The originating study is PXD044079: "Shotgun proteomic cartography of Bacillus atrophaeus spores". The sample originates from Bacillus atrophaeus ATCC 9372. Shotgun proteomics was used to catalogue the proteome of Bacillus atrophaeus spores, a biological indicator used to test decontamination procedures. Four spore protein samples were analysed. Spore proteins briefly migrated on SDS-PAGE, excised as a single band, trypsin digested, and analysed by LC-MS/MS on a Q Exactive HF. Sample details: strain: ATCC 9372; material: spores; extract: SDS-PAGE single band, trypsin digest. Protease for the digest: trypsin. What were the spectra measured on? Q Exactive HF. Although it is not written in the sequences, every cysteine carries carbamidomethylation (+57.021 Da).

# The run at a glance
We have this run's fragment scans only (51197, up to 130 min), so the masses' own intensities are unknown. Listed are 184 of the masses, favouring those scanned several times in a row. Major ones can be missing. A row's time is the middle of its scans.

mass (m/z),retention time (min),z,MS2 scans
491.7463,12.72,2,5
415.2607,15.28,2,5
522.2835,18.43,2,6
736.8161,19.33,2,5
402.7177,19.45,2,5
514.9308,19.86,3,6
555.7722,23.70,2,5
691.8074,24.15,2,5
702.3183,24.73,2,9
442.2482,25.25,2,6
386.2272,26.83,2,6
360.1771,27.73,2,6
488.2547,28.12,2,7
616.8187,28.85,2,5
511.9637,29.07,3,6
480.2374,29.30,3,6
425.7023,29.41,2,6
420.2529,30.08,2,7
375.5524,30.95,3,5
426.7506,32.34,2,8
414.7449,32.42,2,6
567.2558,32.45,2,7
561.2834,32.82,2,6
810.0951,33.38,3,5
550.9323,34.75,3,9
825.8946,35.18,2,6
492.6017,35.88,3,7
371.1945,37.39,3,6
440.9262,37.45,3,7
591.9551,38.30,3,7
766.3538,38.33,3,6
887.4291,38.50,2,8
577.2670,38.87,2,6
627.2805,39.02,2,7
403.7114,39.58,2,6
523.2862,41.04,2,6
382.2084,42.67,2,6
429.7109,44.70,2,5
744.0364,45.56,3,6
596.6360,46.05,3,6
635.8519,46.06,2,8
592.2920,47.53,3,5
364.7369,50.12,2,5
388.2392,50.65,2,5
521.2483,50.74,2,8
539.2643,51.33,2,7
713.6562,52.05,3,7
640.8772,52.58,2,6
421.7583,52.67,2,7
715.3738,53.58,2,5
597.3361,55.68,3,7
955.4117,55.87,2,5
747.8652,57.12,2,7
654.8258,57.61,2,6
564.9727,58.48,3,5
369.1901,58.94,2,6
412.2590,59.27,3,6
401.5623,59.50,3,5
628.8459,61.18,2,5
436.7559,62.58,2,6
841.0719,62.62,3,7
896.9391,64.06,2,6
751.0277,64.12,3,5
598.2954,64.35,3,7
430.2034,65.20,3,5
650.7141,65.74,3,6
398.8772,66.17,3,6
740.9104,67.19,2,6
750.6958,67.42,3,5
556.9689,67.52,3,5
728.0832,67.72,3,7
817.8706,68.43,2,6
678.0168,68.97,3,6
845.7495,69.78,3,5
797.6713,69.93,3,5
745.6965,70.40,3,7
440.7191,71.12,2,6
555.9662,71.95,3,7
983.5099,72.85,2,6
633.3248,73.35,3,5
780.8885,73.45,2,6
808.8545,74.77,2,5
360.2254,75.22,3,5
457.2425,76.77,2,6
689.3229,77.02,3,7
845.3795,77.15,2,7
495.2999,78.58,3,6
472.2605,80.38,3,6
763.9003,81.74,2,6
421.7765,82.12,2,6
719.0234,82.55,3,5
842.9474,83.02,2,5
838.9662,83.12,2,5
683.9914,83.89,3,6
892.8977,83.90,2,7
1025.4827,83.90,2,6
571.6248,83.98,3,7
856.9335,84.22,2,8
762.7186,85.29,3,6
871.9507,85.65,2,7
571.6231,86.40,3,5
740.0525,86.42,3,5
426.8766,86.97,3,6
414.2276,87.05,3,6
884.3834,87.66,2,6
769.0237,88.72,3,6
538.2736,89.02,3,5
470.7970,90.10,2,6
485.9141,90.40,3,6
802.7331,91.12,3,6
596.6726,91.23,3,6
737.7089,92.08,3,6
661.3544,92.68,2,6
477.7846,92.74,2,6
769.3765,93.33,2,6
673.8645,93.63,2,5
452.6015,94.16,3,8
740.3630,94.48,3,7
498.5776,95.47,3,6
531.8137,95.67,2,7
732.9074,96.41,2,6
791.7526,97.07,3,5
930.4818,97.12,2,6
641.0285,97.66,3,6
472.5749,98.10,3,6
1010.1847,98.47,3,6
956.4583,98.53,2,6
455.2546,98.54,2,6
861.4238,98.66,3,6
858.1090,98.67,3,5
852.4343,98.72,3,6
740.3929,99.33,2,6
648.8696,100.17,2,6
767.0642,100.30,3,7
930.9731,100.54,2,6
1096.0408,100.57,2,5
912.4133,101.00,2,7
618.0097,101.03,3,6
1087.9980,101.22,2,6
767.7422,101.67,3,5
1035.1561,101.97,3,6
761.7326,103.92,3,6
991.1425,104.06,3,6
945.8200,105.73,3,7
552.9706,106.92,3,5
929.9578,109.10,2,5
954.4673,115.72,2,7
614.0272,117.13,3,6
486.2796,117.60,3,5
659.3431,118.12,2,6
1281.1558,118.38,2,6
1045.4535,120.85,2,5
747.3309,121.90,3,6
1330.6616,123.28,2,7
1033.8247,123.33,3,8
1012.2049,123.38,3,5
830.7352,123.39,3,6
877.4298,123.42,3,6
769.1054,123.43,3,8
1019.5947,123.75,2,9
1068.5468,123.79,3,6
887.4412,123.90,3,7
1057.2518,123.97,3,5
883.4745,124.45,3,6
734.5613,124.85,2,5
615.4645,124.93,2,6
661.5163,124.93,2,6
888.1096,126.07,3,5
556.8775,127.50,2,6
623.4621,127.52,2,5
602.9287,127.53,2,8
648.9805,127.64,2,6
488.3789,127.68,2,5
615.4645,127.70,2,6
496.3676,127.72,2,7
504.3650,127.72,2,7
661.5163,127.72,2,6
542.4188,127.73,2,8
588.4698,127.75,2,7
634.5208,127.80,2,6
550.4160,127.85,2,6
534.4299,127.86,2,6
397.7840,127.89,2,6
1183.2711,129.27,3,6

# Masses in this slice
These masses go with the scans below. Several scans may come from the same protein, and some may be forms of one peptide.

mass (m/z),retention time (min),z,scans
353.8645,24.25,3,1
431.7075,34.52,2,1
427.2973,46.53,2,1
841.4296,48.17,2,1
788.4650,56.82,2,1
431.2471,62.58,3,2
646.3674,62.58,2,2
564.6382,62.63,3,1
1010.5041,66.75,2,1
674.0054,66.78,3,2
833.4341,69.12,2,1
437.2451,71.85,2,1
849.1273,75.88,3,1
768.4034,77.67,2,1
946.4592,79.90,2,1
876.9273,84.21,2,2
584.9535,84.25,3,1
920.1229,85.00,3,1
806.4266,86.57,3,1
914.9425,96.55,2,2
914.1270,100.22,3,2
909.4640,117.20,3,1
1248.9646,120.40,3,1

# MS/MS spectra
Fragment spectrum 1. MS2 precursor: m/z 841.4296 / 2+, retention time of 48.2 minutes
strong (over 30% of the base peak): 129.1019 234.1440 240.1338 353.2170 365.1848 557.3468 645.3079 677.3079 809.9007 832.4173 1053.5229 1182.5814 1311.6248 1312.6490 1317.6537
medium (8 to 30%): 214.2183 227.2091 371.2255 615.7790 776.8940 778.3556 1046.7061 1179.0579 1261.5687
Matched peaks: 234.1440 y2+ | 365.1848 y3+ | 1053.5229 y9+ | 1182.5814 y10+ | 1311.6248 y11+ | 776.8940 y13++ | 371.2255 b3+ | 1317.6537 b11+ | 129.1019 y1-H2O+ | 240.1338 b2-H2O+ | 353.2170 b3-H2O+ | 832.4173 precursor-H2O++
Matches:
1. EKLEEFKDQAVMSK	90%
From: DNA polymerase I (polA, A0ABN3ZCW4)

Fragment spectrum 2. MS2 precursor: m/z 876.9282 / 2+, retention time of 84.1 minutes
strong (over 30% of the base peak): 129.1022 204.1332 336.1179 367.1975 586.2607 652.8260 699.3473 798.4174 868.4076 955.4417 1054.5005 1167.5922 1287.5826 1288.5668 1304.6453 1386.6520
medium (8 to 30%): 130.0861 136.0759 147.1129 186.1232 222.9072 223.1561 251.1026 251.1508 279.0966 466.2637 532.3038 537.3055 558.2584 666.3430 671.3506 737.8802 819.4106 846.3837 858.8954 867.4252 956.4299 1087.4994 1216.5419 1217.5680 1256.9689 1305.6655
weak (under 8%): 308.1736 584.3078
Matched peaks: 147.1129 y1+ | 204.1332 y2+ | 367.1975 y3+ | 466.2637 y4+ | 537.3055 y5+ | 666.3430 y6+ | 868.4076 y8+ | 955.4417 y9+ | 1054.5005 y10+ | 1167.5922 y11+ | 1304.6453 y12+ | 652.8260 y12++ | 737.8802 y14++ | 819.4106 y15++ | 279.0966 b2+ | 336.1179 b3+ | 586.2607 b5+ | 699.3473 b6+ | 798.4174 b7+ | 1087.4994 b10+ | 1216.5419 b11+ | 1287.5826 b12+ | 1386.6520 b13+ | 129.1022 y1-H2O+ | 130.0861 y1-NH3+ | 186.1232 y2-H2O+ | 867.4252 b8-H2O+ | 251.1026 a2+ | 671.3506 a6+ | 223.1561 int. LH-CO | 251.1508 int. LH | 308.1736 int. GLH | 136.0759 Y immonium
Matches:
1. DYGLHIVSSDEAVYGK	99%
From: DNA polymerase I (polA, A0ABN3ZCW4)

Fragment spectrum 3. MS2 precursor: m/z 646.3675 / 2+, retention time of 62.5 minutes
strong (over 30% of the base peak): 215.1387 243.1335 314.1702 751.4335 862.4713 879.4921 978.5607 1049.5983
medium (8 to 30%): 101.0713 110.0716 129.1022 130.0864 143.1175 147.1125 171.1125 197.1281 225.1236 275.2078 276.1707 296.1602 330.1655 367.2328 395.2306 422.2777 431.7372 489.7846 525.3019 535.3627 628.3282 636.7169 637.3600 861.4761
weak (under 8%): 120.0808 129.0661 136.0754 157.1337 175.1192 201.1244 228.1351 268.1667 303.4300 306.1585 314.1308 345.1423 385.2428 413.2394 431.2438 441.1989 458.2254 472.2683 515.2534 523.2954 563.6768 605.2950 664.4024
Matched peaks: 147.1125 y1+ | 275.2078 y2+ | 422.2777 y3+ | 535.3627 y4+ | 664.4024 y5+ | 751.4335 y6+ | 879.4921 y7+ | 978.5607 y8+ | 489.7846 y8++ | 1049.5983 y9+ | 525.3019 y9++ | 243.1335 b2+ | 314.1702 b3+ | 413.2394 b4+ | 628.3282 b6+ | 129.1022 y1-H2O+ | 130.0864 y1-NH3+ | 861.4761 y7-H2O+ | 862.4713 y7-NH3+ | 431.2438 y7-H2O++ | 431.7372 y7-NH3++ | 225.1236 b2-H2O+ | 296.1602 b3-H2O+ | 395.2306 b4-H2O+ | 215.1387 a2+ | 385.2428 a4+ | 637.3600 precursor-H2O++ | 143.1175 int. AV-CO | 171.1125 int. AV | 228.1351 int. VQ | 276.1707 int. FK | 330.1655 int. SEI | 345.1423 int. QSE | 458.2254 int. QSEI | 101.0713 Q immonium | 120.0808 F immonium
Matches:
1. EIAVQSEIFKK	99%
From: DNA polymerase I (polA, A0ABN3ZCW4)

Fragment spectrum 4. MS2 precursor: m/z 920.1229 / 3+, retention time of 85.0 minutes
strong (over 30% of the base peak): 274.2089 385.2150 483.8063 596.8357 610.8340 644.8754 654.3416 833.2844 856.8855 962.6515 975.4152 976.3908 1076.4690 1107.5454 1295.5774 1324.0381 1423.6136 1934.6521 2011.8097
Matched peaks: 385.2150 y3+ | 975.4152 y8+ | 1076.4690 y9+ | 1423.6136 y12+ | 610.8340 b11++
Matches:
1. VLAHISKDENLIEAFTNDM(+15.99)DVHTK at M+2	60%
From: DNA polymerase I (polA, A0ABN3ZCW4), if the peptide is right

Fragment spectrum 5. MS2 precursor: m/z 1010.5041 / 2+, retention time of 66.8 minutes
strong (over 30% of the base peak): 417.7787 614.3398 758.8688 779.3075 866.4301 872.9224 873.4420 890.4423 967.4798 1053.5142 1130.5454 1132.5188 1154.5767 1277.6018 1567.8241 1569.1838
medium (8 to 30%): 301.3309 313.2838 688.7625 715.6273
Matched peaks: 866.4301 y7+ | 967.4798 y8+ | 1130.5454 y9+ | 1277.6018 y10+ | 614.3398 b6+ | 890.4423 b8+ | 1053.5142 b9+ | 1154.5767 b10+ | 758.8688 b13++ | 872.9224 b15++ | 873.4420 b8-NH3+
Matches:
1. KGITDVEFYTPQHVEEK	90%
From: DNA polymerase I (polA, A0ABN3ZCW4)

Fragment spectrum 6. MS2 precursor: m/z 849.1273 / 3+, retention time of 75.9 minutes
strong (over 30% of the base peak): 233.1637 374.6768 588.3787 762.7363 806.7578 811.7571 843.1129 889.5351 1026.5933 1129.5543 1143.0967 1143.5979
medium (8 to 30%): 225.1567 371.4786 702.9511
Matched peaks: 588.3787 y5+ | 889.5351 y8+ | 1026.5933 y9+ | 1143.0967 y21++ | 233.1637 a2+ | 843.1129 precursor-H2O+++ | 1143.5979 y21++ isotope
Matches:
1. IFSGDKDLTQLATEHTTVAITRK	60%
From: DNA polymerase I (polA, A0ABN3ZCW4), if the peptide is right

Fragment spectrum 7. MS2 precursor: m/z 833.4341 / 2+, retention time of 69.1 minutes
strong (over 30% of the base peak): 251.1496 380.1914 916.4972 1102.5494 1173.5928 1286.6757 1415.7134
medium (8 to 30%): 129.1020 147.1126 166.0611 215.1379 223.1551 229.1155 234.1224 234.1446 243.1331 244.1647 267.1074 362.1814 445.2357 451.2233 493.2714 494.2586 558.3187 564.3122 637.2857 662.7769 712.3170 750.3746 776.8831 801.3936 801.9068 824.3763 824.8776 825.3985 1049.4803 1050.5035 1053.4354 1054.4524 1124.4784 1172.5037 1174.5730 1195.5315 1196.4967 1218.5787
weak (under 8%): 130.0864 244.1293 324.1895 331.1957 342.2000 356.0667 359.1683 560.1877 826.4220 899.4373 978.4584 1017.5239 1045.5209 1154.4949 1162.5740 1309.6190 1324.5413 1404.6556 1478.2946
Matched peaks: 147.1126 y1+ | 244.1647 y2+ | 331.1957 y3+ | 445.2357 y4+ | 558.3187 y5+ | 916.4972 y8+ | 1045.5209 y9+ | 1102.5494 y10+ | 1173.5928 y11+ | 1286.6757 y12+ | 1415.7134 y13+ | 776.8831 y14++ | 251.1496 b2+ | 380.1914 b3+ | 493.2714 b4+ | 564.3122 b5+ | 750.3746 b7+ | 129.1020 y1-H2O+ | 130.0864 y1-NH3+ | 362.1814 b3-H2O+ | 223.1551 a2+ | 267.1074 int. HE | 359.1683 int. PFN
Matches:
1. IHEIAGEPFNINSPK	99%
From: DNA polymerase I (polA, A0ABN3ZCW4)
Probably co-isolated: ELVEAAHDFCPYSK (2+, m/z 833.38): 234.1446 y2+ | 243.1331 b2+ | 342.2000 b3+ | 494.2586 y4+ | 1053.4354 y8+ | 1124.4784 y9+ | 1172.5037 b10+

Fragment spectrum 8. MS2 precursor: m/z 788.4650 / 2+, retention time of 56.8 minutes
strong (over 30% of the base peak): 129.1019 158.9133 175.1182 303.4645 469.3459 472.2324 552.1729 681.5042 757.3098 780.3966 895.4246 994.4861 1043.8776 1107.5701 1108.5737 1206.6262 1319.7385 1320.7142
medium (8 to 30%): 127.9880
Matched peaks: 175.1182 y1+ | 780.3966 y7+ | 895.4246 y8+ | 994.4861 y9+ | 1107.5701 y10+ | 1206.6262 y11+ | 1319.7385 y12+ | 469.3459 b4+ | 681.5042 b6+ | 1108.5737 y10+ isotope
Matches:
1. KKLVLVDGNSLAYR	99%
From: DNA polymerase I (polA, A0ABN3ZCW4)

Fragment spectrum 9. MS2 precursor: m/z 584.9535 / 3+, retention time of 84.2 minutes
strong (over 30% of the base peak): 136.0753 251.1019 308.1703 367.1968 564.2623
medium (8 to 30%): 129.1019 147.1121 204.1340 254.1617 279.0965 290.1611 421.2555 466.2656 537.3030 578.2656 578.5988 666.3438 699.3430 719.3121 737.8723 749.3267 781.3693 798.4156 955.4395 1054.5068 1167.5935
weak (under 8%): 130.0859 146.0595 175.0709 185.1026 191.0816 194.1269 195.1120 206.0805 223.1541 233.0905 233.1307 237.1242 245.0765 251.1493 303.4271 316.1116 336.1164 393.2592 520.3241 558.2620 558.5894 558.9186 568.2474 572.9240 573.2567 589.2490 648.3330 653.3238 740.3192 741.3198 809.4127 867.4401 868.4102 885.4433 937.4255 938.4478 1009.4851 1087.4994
Same neutral mass as scan 2, at another charge and at about the same time. The peaks in common include that scan's y4+, y5+, y6+, y8+, y9+, y10+, y11+ and y14++.
Matched peaks: 147.1121 y1+ | 204.1340 y2+ | 367.1968 y3+ | 466.2656 y4+ | 537.3030 y5+ | 666.3438 y6+ | 781.3693 y7+ | 868.4102 y8+ | 955.4395 y9+ | 1054.5068 y10+ | 1167.5935 y11+ | 737.8723 y14++ | 279.0965 b2+ | 336.1164 b3+ | 699.3430 b6+ | 798.4156 b7+ | 885.4433 b8+ | 1087.4994 b10+ | 129.1019 y1-H2O+ | 130.0859 y1-NH3+ | 648.3330 y6-H2O+ | 937.4255 y9-H2O+ | 568.2474 b5-H2O+ | 867.4401 b8-H2O+ | 251.1019 a2+ | 175.0709 int. SS | 223.1541 int. LH-CO | 245.0765 int. DE | 251.1493 int. LH | 308.1703 int. GLH | 316.1116 int. DEA | 421.2555 int. GLHI | 136.0753 Y immonium
Matches:
1. DYGLHIVSSDEAVYGK	99%
From: DNA polymerase I (polA, A0ABN3ZCW4)

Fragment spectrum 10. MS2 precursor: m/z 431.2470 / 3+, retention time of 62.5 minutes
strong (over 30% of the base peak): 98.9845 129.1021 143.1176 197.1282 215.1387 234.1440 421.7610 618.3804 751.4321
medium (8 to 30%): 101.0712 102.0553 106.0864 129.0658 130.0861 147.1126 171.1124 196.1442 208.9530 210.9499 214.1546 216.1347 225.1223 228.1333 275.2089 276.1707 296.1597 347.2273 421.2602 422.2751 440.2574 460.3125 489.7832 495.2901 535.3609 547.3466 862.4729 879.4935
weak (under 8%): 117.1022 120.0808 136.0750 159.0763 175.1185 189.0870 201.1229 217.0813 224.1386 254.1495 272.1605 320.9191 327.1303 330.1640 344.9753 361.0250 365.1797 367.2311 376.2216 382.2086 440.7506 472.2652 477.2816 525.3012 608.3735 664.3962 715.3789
Same neutral mass as scan 3, at another charge and at about the same time. The peaks in common include that scan's y2+, y3+, y4+, y5+, y6+, y7+, y8++ and y9++.
Matched peaks: 147.1126 y1+ | 275.2089 y2+ | 422.2751 y3+ | 535.3609 y4+ | 664.3962 y5+ | 751.4321 y6+ | 376.2216 y6++ | 879.4935 y7+ | 440.2574 y7++ | 489.7832 y8++ | 525.3012 y9++ | 129.1021 y1-H2O+ | 130.0861 y1-NH3+ | 862.4729 y7-NH3+ | 225.1223 b2-H2O+ | 296.1597 b3-H2O+ | 102.0553 a1+ | 215.1387 a2+ | 330.1640 int. SEI | 101.0712 Q immonium | 120.0808 F immonium
Matches:
1. EIAVQSEIFKK	99%
From: DNA polymerase I (polA, A0ABN3ZCW4)

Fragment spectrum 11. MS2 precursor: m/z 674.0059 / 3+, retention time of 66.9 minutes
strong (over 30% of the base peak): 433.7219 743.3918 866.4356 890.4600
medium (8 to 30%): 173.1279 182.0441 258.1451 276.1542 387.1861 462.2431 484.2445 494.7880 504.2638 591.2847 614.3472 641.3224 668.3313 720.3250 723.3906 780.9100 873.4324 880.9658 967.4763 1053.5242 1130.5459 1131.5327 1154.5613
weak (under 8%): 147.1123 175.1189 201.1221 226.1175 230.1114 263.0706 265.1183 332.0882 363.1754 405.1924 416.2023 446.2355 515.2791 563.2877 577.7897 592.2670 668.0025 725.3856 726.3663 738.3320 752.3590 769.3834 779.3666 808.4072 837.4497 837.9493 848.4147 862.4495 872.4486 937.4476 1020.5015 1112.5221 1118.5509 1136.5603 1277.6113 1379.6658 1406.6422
Same neutral mass as scan 5, at another charge and at about the same time. The peaks in common include scan 5's b6+, b8+, b9+, b10+, y7+, y8+, y9+ and y10+.
Matched peaks: 147.1123 y1+ | 276.1542 y2+ | 405.1924 y3+ | 504.2638 y4+ | 641.3224 y5+ | 769.3834 y6+ | 866.4356 y7+ | 433.7219 y7++ | 967.4763 y8+ | 484.2445 y8++ | 1130.5459 y9+ | 1277.6113 y10+ | 1406.6422 y11+ | 515.2791 b5+ | 258.1451 b5++ | 614.3472 b6+ | 743.3918 b7+ | 890.4600 b8+ | 1053.5242 b9+ | 1154.5613 b10+ | 577.7897 b10++ | 1379.6658 b12+ | 808.4072 b14++ | 937.4476 b16++ | 387.1861 y3-H2O+ | 752.3590 y6-NH3+ | 848.4147 y7-H2O+ | 1112.5221 y9-H2O+ | 725.3856 b7-H2O+ | 726.3663 b7-NH3+ | 872.4486 b8-H2O+ | 873.4324 b8-NH3+ | 1136.5603 b10-H2O+ | 668.0025 precursor-H2O+++ | 668.3313 precursor-NH3+++ | 226.1175 int. PQ | 265.1183 int. YT | 363.1754 int. PQH | 462.2431 int. PQHV | 591.2847 int. PQHVE | 720.3250 int. PQHVEE
Matches:
1. KGITDVEFYTPQHVEEK	99%
From: DNA polymerase I (polA, A0ABN3ZCW4)

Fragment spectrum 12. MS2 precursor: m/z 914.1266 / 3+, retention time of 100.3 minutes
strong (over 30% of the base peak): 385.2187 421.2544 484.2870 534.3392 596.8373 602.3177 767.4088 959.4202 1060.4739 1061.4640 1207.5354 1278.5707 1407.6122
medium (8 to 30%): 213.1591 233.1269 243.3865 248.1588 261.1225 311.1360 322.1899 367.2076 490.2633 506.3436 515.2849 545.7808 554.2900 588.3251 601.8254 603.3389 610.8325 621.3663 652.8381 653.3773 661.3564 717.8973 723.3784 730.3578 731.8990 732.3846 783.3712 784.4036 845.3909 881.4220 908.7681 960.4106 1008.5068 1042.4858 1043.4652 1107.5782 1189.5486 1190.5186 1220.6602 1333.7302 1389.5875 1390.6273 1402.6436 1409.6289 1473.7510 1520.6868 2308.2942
Matched peaks: 248.1588 y2+ | 385.2187 y3+ | 484.2870 y4+ | 730.3578 y6+ | 845.3909 y7+ | 959.4202 y8+ | 1060.4739 y9+ | 1207.5354 y10+ | 1278.5707 y11+ | 1407.6122 y12+ | 1520.6868 y13+ | 213.1591 b2+ | 421.2544 b4+ | 534.3392 b5+ | 621.3663 b6+ | 1107.5782 b10+ | 554.2900 b10++ | 1220.6602 b11+ | 610.8325 b11++ | 1333.7302 b12+ | 731.8990 b13++ | 767.4088 b14++ | 367.2076 y3-H2O+ | 1190.5186 y10-NH3+ | 1389.5875 y12-H2O+ | 545.7808 b10-NH3++ | 601.8254 b11-H2O++ | 602.3177 b11-NH3++ | 723.3784 b13-NH3++ | 506.3436 a5+
Matches:
1. VLAHISKDENLIEAFTNDMDVHTK	99%
From: DNA polymerase I (polA, A0ABN3ZCW4)

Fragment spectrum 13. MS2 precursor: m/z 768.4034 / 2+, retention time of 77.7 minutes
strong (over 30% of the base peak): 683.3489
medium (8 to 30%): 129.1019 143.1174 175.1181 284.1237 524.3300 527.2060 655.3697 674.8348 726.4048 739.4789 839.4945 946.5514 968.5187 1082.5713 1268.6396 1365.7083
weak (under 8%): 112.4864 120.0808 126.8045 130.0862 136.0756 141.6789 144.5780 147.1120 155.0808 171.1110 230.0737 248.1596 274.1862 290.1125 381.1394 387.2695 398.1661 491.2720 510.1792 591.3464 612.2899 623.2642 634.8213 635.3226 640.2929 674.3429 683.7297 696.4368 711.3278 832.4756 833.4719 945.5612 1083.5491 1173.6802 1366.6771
Matched peaks: 175.1181 y1+ | 274.1862 y2+ | 387.2695 y3+ | 524.3300 y4+ | 655.3697 y5+ | 726.4048 y6+ | 839.4945 y7+ | 968.5187 y8+ | 1082.5713 y9+ | 1268.6396 y11+ | 634.8213 y11++ | 683.3489 y12++ | 171.1110 b2+ | 674.3429 y12-H2O++ | 674.8348 y12-NH3++ | 143.1174 a2+ | 155.0808 int. PG | 284.1237 int. PGE | 398.1661 int. PGEN | 527.2060 int. PGENE | 640.2929 int. PGENEL | 635.3226 y11++ isotope
Matches:
1. AVPGENELAMHLVR	99%
From: DNA polymerase I (polA, A0ABN3ZCW4)

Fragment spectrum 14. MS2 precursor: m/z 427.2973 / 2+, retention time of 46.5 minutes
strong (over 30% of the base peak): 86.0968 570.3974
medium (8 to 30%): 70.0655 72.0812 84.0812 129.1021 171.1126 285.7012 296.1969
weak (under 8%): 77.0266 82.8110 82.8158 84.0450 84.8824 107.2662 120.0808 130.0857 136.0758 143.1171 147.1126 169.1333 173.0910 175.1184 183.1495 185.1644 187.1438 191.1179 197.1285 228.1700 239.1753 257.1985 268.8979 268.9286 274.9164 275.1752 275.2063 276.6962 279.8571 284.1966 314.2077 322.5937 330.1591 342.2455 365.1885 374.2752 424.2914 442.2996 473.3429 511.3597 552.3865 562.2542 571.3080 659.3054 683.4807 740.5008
Matched peaks: 147.1126 y1+ | 275.2063 y2+ | 374.2752 y3+ | 473.3429 y4+ | 570.3974 y5+ | 285.7012 y5++ | 683.4807 y6+ | 342.2455 y6++ | 740.5008 y7+ | 171.1126 b2+ | 284.1966 b3+ | 129.1021 y1-H2O+ | 130.0857 y1-NH3+ | 257.1985 y2-H2O+ | 143.1171 a2+ | 169.1333 int. PV-CO | 197.1285 int. PV | 228.1700 int. VK | 296.1969 int. PVV | 424.2914 int. PVVK | 70.0655 P immonium | 72.0812 V immonium | 84.0812 K-NH3 immonium | 86.0968 L/I immonium
Matches:
1. LGLPVVKK	99%
From: DNA polymerase I (polA, A0ABN3ZCW4)

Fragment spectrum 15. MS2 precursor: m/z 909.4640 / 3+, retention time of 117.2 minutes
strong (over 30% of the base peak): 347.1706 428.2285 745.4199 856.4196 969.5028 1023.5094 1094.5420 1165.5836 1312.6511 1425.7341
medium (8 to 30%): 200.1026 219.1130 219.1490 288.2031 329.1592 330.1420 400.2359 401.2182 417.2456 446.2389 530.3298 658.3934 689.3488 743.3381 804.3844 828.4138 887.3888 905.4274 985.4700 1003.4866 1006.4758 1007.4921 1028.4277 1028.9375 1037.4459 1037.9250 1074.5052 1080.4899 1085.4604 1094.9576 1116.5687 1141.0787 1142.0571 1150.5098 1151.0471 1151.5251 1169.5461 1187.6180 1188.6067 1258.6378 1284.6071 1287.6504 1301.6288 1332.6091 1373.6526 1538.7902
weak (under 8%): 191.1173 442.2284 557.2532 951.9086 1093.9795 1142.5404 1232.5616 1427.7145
Matched peaks: 288.2031 y2+ | 417.2456 y3+ | 530.3298 y4+ | 658.3934 y5+ | 745.4199 y6+ | 1023.5094 y8+ | 1094.5420 y9+ | 1165.5836 y10+ | 1312.6511 y11+ | 1425.7341 y12+ | 1141.0787 y19++ | 200.1026 b2+ | 347.1706 b3+ | 446.2389 b4+ | 1006.4758 y8-NH3+ | 329.1592 b3-H2O+ | 330.1420 b3-NH3+ | 428.2285 b4-H2O+ | 985.4700 b9-NH3+ | 191.1173 int. AF-CO | 219.1130 int. AF | 442.2284 int. PSEK | 557.2532 int. PSEKD | 743.3381 int. PSEKDW
Matches:
1. QAFVPSEKDWLIFAADYSQIELR	99%
From: DNA polymerase I (polA, A0ABN3ZCW4)

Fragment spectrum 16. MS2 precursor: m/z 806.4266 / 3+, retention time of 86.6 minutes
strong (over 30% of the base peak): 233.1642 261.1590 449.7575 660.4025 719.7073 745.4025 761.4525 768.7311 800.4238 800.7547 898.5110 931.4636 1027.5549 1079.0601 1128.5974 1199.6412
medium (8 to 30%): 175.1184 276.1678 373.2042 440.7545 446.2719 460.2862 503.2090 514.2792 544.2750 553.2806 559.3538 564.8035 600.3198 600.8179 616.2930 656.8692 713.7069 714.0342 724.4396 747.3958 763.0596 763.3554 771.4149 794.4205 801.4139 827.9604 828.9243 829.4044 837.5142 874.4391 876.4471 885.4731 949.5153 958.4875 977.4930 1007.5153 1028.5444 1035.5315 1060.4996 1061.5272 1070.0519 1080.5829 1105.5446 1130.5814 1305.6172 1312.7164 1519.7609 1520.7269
Matched peaks: 175.1184 y1+ | 276.1678 y2+ | 460.2862 y4+ | 559.3538 y5+ | 660.4025 y6+ | 761.4525 y7+ | 898.5110 y8+ | 449.7575 y8++ | 1027.5549 y9+ | 514.2792 y9++ | 1128.5974 y10+ | 564.8035 y10++ | 1199.6412 y11+ | 600.3198 y11++ | 1312.7164 y12+ | 656.8692 y12++ | 771.4149 y14++ | 827.9604 y15++ | 885.4731 y16++ | 949.5153 y17++ | 1035.5315 y19++ | 1079.0601 y20++ | 719.7073 y20+++ | 768.7311 y21+++ | 261.1590 b2+ | 763.3554 b7+ | 876.4471 b8+ | 977.4930 b9+ | 1105.5446 b10+ | 553.2806 b10++ | 1519.7609 b14+ | 828.9243 b15++ | 440.7545 y8-H2O++ | 1070.0519 y20-H2O++ | 544.2750 b10-H2O++ | 600.8179 b11-H2O++ | 233.1642 a2+ | 800.4238 precursor-H2O+++ | 800.7547 precursor-NH3+++
Matches:
1. IFSGDKDLTQLATEHTTVAITR	99%
From: DNA polymerase I (polA, A0ABN3ZCW4)
Probably co-isolated: IPANKVTILCTGSQGEPMAALSR (3+, m/z 805.42): 446.2719 y4+ | 745.4025 y7+ | 837.5142 b8+ | 874.4391 y8+ | 931.4636 y9+

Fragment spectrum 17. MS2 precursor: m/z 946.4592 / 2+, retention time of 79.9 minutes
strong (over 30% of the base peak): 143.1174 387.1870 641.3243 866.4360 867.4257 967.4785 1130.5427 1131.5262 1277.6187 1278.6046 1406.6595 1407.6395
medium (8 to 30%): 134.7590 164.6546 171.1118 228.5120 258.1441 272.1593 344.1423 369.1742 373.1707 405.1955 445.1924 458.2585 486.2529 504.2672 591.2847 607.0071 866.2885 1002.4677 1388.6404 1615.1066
Against scan 5, the neutral mass is about 128.09 Da lighter. Shared peaks include that scan's y7+, y8+, y9+ and y10+. Moved by the same mass: scan 5's b6+ to 486.2529 (b5+ here).
Matched peaks: 405.1955 y3+ | 504.2672 y4+ | 641.3243 y5+ | 866.4360 y7+ | 967.4785 y8+ | 1130.5427 y9+ | 1277.6187 y10+ | 1406.6595 y11+ | 171.1118 b2+ | 272.1593 b3+ | 387.1870 b4+ | 486.2529 b5+ | 1388.6404 b12+ | 258.1441 y2-H2O+ | 369.1742 b4-H2O+ | 143.1174 a2+ | 458.2585 a5+ | 344.1423 int. DVE | 445.1924 int. TDVE | 591.2847 int. PQHVE
Matches:
1. GITDVEFYTPQHVEEK	99%
From: DNA polymerase I (polA, A0ABN3ZCW4)

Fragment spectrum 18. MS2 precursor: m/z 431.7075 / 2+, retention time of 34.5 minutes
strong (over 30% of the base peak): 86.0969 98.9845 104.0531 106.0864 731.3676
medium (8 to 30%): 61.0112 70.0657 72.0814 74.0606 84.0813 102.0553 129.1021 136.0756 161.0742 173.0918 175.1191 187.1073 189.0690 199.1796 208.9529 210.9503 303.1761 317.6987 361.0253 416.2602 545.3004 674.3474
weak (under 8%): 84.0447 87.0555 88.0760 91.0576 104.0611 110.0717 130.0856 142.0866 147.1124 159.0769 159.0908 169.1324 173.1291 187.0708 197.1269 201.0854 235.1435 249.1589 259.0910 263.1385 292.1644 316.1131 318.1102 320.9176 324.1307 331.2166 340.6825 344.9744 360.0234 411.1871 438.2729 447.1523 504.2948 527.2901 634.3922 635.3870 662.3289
Matched peaks: 175.1191 y1+ | 303.1761 y3+ | 416.2602 y4+ | 545.3004 y5+ | 674.3474 y6+ | 731.3676 y7+ | 189.0690 b2+ | 318.1102 b3+ | 447.1523 b4+ | 527.2901 y5-H2O+ | 161.0742 a2+ | 159.0769 int. GE-CO | 187.0708 int. GE | 259.0910 int. EE | 316.1131 int. GEE | 84.0447 E-H2O immonium | 86.0969 L/I immonium | 102.0553 E immonium | 104.0531 M immonium
Matches:
1. MGEELGAR	99%
From: DNA polymerase I (polA, A0ABN3ZCW4)

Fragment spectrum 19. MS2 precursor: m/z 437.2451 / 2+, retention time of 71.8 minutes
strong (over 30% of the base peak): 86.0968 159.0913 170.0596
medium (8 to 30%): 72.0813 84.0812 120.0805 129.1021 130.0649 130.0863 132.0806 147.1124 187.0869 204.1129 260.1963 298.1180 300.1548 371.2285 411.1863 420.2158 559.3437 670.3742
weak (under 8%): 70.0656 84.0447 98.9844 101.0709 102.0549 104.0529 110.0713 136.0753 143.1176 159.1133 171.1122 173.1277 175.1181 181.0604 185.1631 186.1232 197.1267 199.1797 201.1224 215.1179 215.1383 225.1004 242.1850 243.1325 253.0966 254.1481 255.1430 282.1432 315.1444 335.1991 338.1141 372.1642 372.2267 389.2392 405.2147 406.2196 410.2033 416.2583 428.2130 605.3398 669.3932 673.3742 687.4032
Matched peaks: 147.1124 y1+ | 260.1963 y2+ | 389.2392 y3+ | 559.3437 y5+ | 687.4032 y6+ | 315.1444 b2+ | 372.1642 b3+ | 129.1021 y1-H2O+ | 130.0863 y1-NH3+ | 242.1850 y2-H2O+ | 371.2285 y3-H2O+ | 669.3932 y6-H2O+ | 670.3742 y6-NH3+ | 335.1991 y6-H2O++ | 298.1180 b2-NH3+ | 143.1176 int. GI-CO | 171.1122 int. GI | 215.1383 int. IE-CO | 243.1325 int. IE | 282.1432 int. GIE-H2O | 300.1548 int. GIE | 428.2130 int. QGIE | 84.0447 E-H2O immonium | 84.0812 K-NH3 immonium | 86.0968 L/I immonium | 101.0709 Q immonium | 102.0549 E immonium | 159.0913 W immonium
Matches:
1. WQGIELK	99%
From: DNA polymerase I (polA, A0ABN3ZCW4)

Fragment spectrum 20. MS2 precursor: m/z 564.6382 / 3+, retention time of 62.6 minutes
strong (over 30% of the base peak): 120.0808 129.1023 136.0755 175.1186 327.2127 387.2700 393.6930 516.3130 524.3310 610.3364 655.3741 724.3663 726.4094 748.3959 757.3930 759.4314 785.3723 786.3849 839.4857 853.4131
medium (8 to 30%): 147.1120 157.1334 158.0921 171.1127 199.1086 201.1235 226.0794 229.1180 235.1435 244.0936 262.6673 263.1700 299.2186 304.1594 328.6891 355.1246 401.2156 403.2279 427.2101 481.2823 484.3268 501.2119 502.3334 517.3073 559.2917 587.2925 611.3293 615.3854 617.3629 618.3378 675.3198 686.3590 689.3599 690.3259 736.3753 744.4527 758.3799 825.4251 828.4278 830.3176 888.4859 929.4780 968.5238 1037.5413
Against scan 13, this peptide measures about 156.10 Da heavier. The peaks in common include scan 13's y1+, y3+, y4+, y5+, y6+, y7+ and y8+. Moved by the same mass: scan 13's b2+ to 327.2127 (b3+ here).
Matched peaks: 175.1186 y1+ | 387.2700 y3+ | 524.3310 y4+ | 262.6673 y4++ | 655.3741 y5+ | 726.4094 y6+ | 839.4857 y7+ | 968.5238 y8+ | 327.2127 b3+ | 481.2823 b5+ | 610.3364 b6+ | 724.3663 b7+ | 853.4131 b8+ | 427.2101 b8++ | 1037.5413 b10+ | 158.0921 y1-NH3+ | 299.2186 a3+
Matches:
1. RAVPGENELAMHLVR	99%
From: DNA polymerase I (polA, A0ABN3ZCW4)

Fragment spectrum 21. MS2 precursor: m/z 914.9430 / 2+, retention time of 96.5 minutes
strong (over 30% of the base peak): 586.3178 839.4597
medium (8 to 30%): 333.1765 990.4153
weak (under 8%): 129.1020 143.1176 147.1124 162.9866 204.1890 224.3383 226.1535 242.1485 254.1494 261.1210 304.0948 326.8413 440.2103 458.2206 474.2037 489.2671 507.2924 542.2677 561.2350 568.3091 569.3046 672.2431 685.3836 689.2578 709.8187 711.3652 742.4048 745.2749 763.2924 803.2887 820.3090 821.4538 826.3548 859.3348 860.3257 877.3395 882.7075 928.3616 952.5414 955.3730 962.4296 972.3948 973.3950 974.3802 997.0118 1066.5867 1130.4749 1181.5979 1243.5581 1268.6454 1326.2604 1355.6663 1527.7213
Matched peaks: 147.1124 y1+ | 333.1765 y3+ | 489.2671 y5+ | 586.3178 y6+ | 685.3836 y7+ | 742.4048 y8+ | 839.4597 y9+ | 952.5414 y10+ | 1066.5867 y11+ | 1181.5979 y12+ | 1268.6454 y13+ | 1355.6663 y14+ | 1527.7213 y16+ | 474.2037 b5+ | 561.2350 b6+ | 763.2924 b8+ | 877.3395 b9+ | 990.4153 b10+ | 1243.5581 b13+ | 129.1020 y1-H2O+ | 568.3091 y6-H2O+ | 821.4538 y9-H2O+ | 745.2749 b8-H2O+ | 859.3348 b9-H2O+ | 972.3948 b10-H2O+ | 973.3950 b10-NH3+ | 143.1176 a2+ | 254.1494 int. PGV | 304.0948 int. MGD | 440.2103 int. DNIP | 507.2924 int. PGVPGV
Matches:
1. GLMGDSSDNIPGVPGVGEK	99%
From: DNA polymerase I (polA, A0ABN3ZCW4)

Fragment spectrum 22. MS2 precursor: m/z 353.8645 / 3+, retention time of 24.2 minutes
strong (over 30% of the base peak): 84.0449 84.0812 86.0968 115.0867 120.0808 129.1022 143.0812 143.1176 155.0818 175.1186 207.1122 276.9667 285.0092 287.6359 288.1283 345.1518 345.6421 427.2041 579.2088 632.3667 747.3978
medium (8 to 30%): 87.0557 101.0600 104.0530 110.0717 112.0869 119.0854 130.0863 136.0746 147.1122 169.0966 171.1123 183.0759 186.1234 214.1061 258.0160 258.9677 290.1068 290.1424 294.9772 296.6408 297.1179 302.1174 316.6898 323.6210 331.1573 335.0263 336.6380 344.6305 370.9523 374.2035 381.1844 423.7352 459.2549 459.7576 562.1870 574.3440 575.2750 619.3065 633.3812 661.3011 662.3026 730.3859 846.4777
Matched peaks: 147.1122 y1+ | 632.3667 y5+ | 316.6898 y5++ | 747.3978 y6+ | 374.2035 y6++ | 423.7352 y7++ | 459.2549 y8++ | 143.0812 b2+ | 129.1022 y1-H2O+ | 130.0863 y1-NH3+ | 115.0867 a2+ | 186.1234 a3+ | 84.0449 E-H2O immonium | 84.0812 K-NH3 immonium | 86.0968 L/I immonium | 112.0869 R-NH3 immonium
Matches:
1. AAAVDSLREK	99%
From: DNA polymerase I (polA, A0ABN3ZCW4)

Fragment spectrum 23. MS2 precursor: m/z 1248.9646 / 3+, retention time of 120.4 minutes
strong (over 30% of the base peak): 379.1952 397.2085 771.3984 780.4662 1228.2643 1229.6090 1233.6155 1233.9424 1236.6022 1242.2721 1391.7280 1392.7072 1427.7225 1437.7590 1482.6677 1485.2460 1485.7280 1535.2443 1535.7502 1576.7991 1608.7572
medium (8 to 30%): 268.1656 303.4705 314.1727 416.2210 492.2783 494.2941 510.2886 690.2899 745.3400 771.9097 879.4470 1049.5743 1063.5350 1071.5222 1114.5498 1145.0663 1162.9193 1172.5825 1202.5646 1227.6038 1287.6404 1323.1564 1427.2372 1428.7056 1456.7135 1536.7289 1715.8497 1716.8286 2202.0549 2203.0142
Matched peaks: 494.2941 y4+ | 1437.7590 y12+ | 1715.8497 y14+ | 1391.7280 y24++ | 1427.2372 y25++ | 1535.2443 y27++ | 1608.7572 y28++ | 314.1727 b3+ | 1172.5825 b11+ | 1535.7502 y13-NH3+ | 1063.5350 y18-H2O++ | 397.2085 b4-H2O+ | 510.2886 b5-H2O+ | 1716.8286 b31-H2O++
Matches:
1. ELATIM(+15.99)TDAPIDISLAELDYDGFNREQVISIFK at M+1	85%
From: DNA polymerase I (polA, A0ABN3ZCW4)

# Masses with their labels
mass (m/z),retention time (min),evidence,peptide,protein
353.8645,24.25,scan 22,AAAVDSLREK,polA
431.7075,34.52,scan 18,MGEELGAR,polA
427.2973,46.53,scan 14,LGLPVVKK,polA
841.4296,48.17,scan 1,EKLEEFKDQAVMSK,polA
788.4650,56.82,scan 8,KKLVLVDGNSLAYR,polA
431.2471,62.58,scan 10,EIAVQSEIFKK,polA
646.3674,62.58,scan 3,EIAVQSEIFKK,polA
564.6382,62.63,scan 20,RAVPGENELAMHLVR,polA
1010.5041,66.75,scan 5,KGITDVEFYTPQHVEEK,polA
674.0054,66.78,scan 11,KGITDVEFYTPQHVEEK,polA
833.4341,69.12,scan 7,IHEIAGEPFNINSPK,polA
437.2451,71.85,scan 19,WQGIELK,polA
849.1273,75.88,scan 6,IFSGDKDLTQLATEHTTVAITRK (uncertain),"polA, if the peptide is right"
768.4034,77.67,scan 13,AVPGENELAMHLVR,polA
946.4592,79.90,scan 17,GITDVEFYTPQHVEEK,polA
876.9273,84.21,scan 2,DYGLHIVSSDEAVYGK,polA
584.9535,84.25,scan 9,DYGLHIVSSDEAVYGK,polA
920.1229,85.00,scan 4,VLAHISKDENLIEAFTNDM(+15.99)DVHTK at M+2 (uncertain),"polA, if the peptide is right"
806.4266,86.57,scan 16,IFSGDKDLTQLATEHTTVAITR,polA
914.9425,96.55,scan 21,GLMGDSSDNIPGVPGVGEK,polA
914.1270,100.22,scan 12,VLAHISKDENLIEAFTNDMDVHTK,polA
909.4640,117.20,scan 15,QAFVPSEKDWLIFAADYSQIELR,polA
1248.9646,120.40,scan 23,ELATIM(+15.99)TDAPIDISLAELDYDGFNREQVISIFK at M+1,polA

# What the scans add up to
- Scans 1, 2, 3, 5, 7, 8, 9, 10, 11, 12, 13, 14, 15, 16, 17, 18, 19, 20, 21, 22 and 23: 18 peptides of DNA polymerase I (polA, A0ABN3ZCW4). These scans cover residues 5-18, 132-170, 183-201, 230-276, 353-363, 386-392, 420-435, 439-453, 455-464, 507-514, 522-536, 546-553 and 642-688 of its 880 residues. Scans 4 and 6 may belong here too.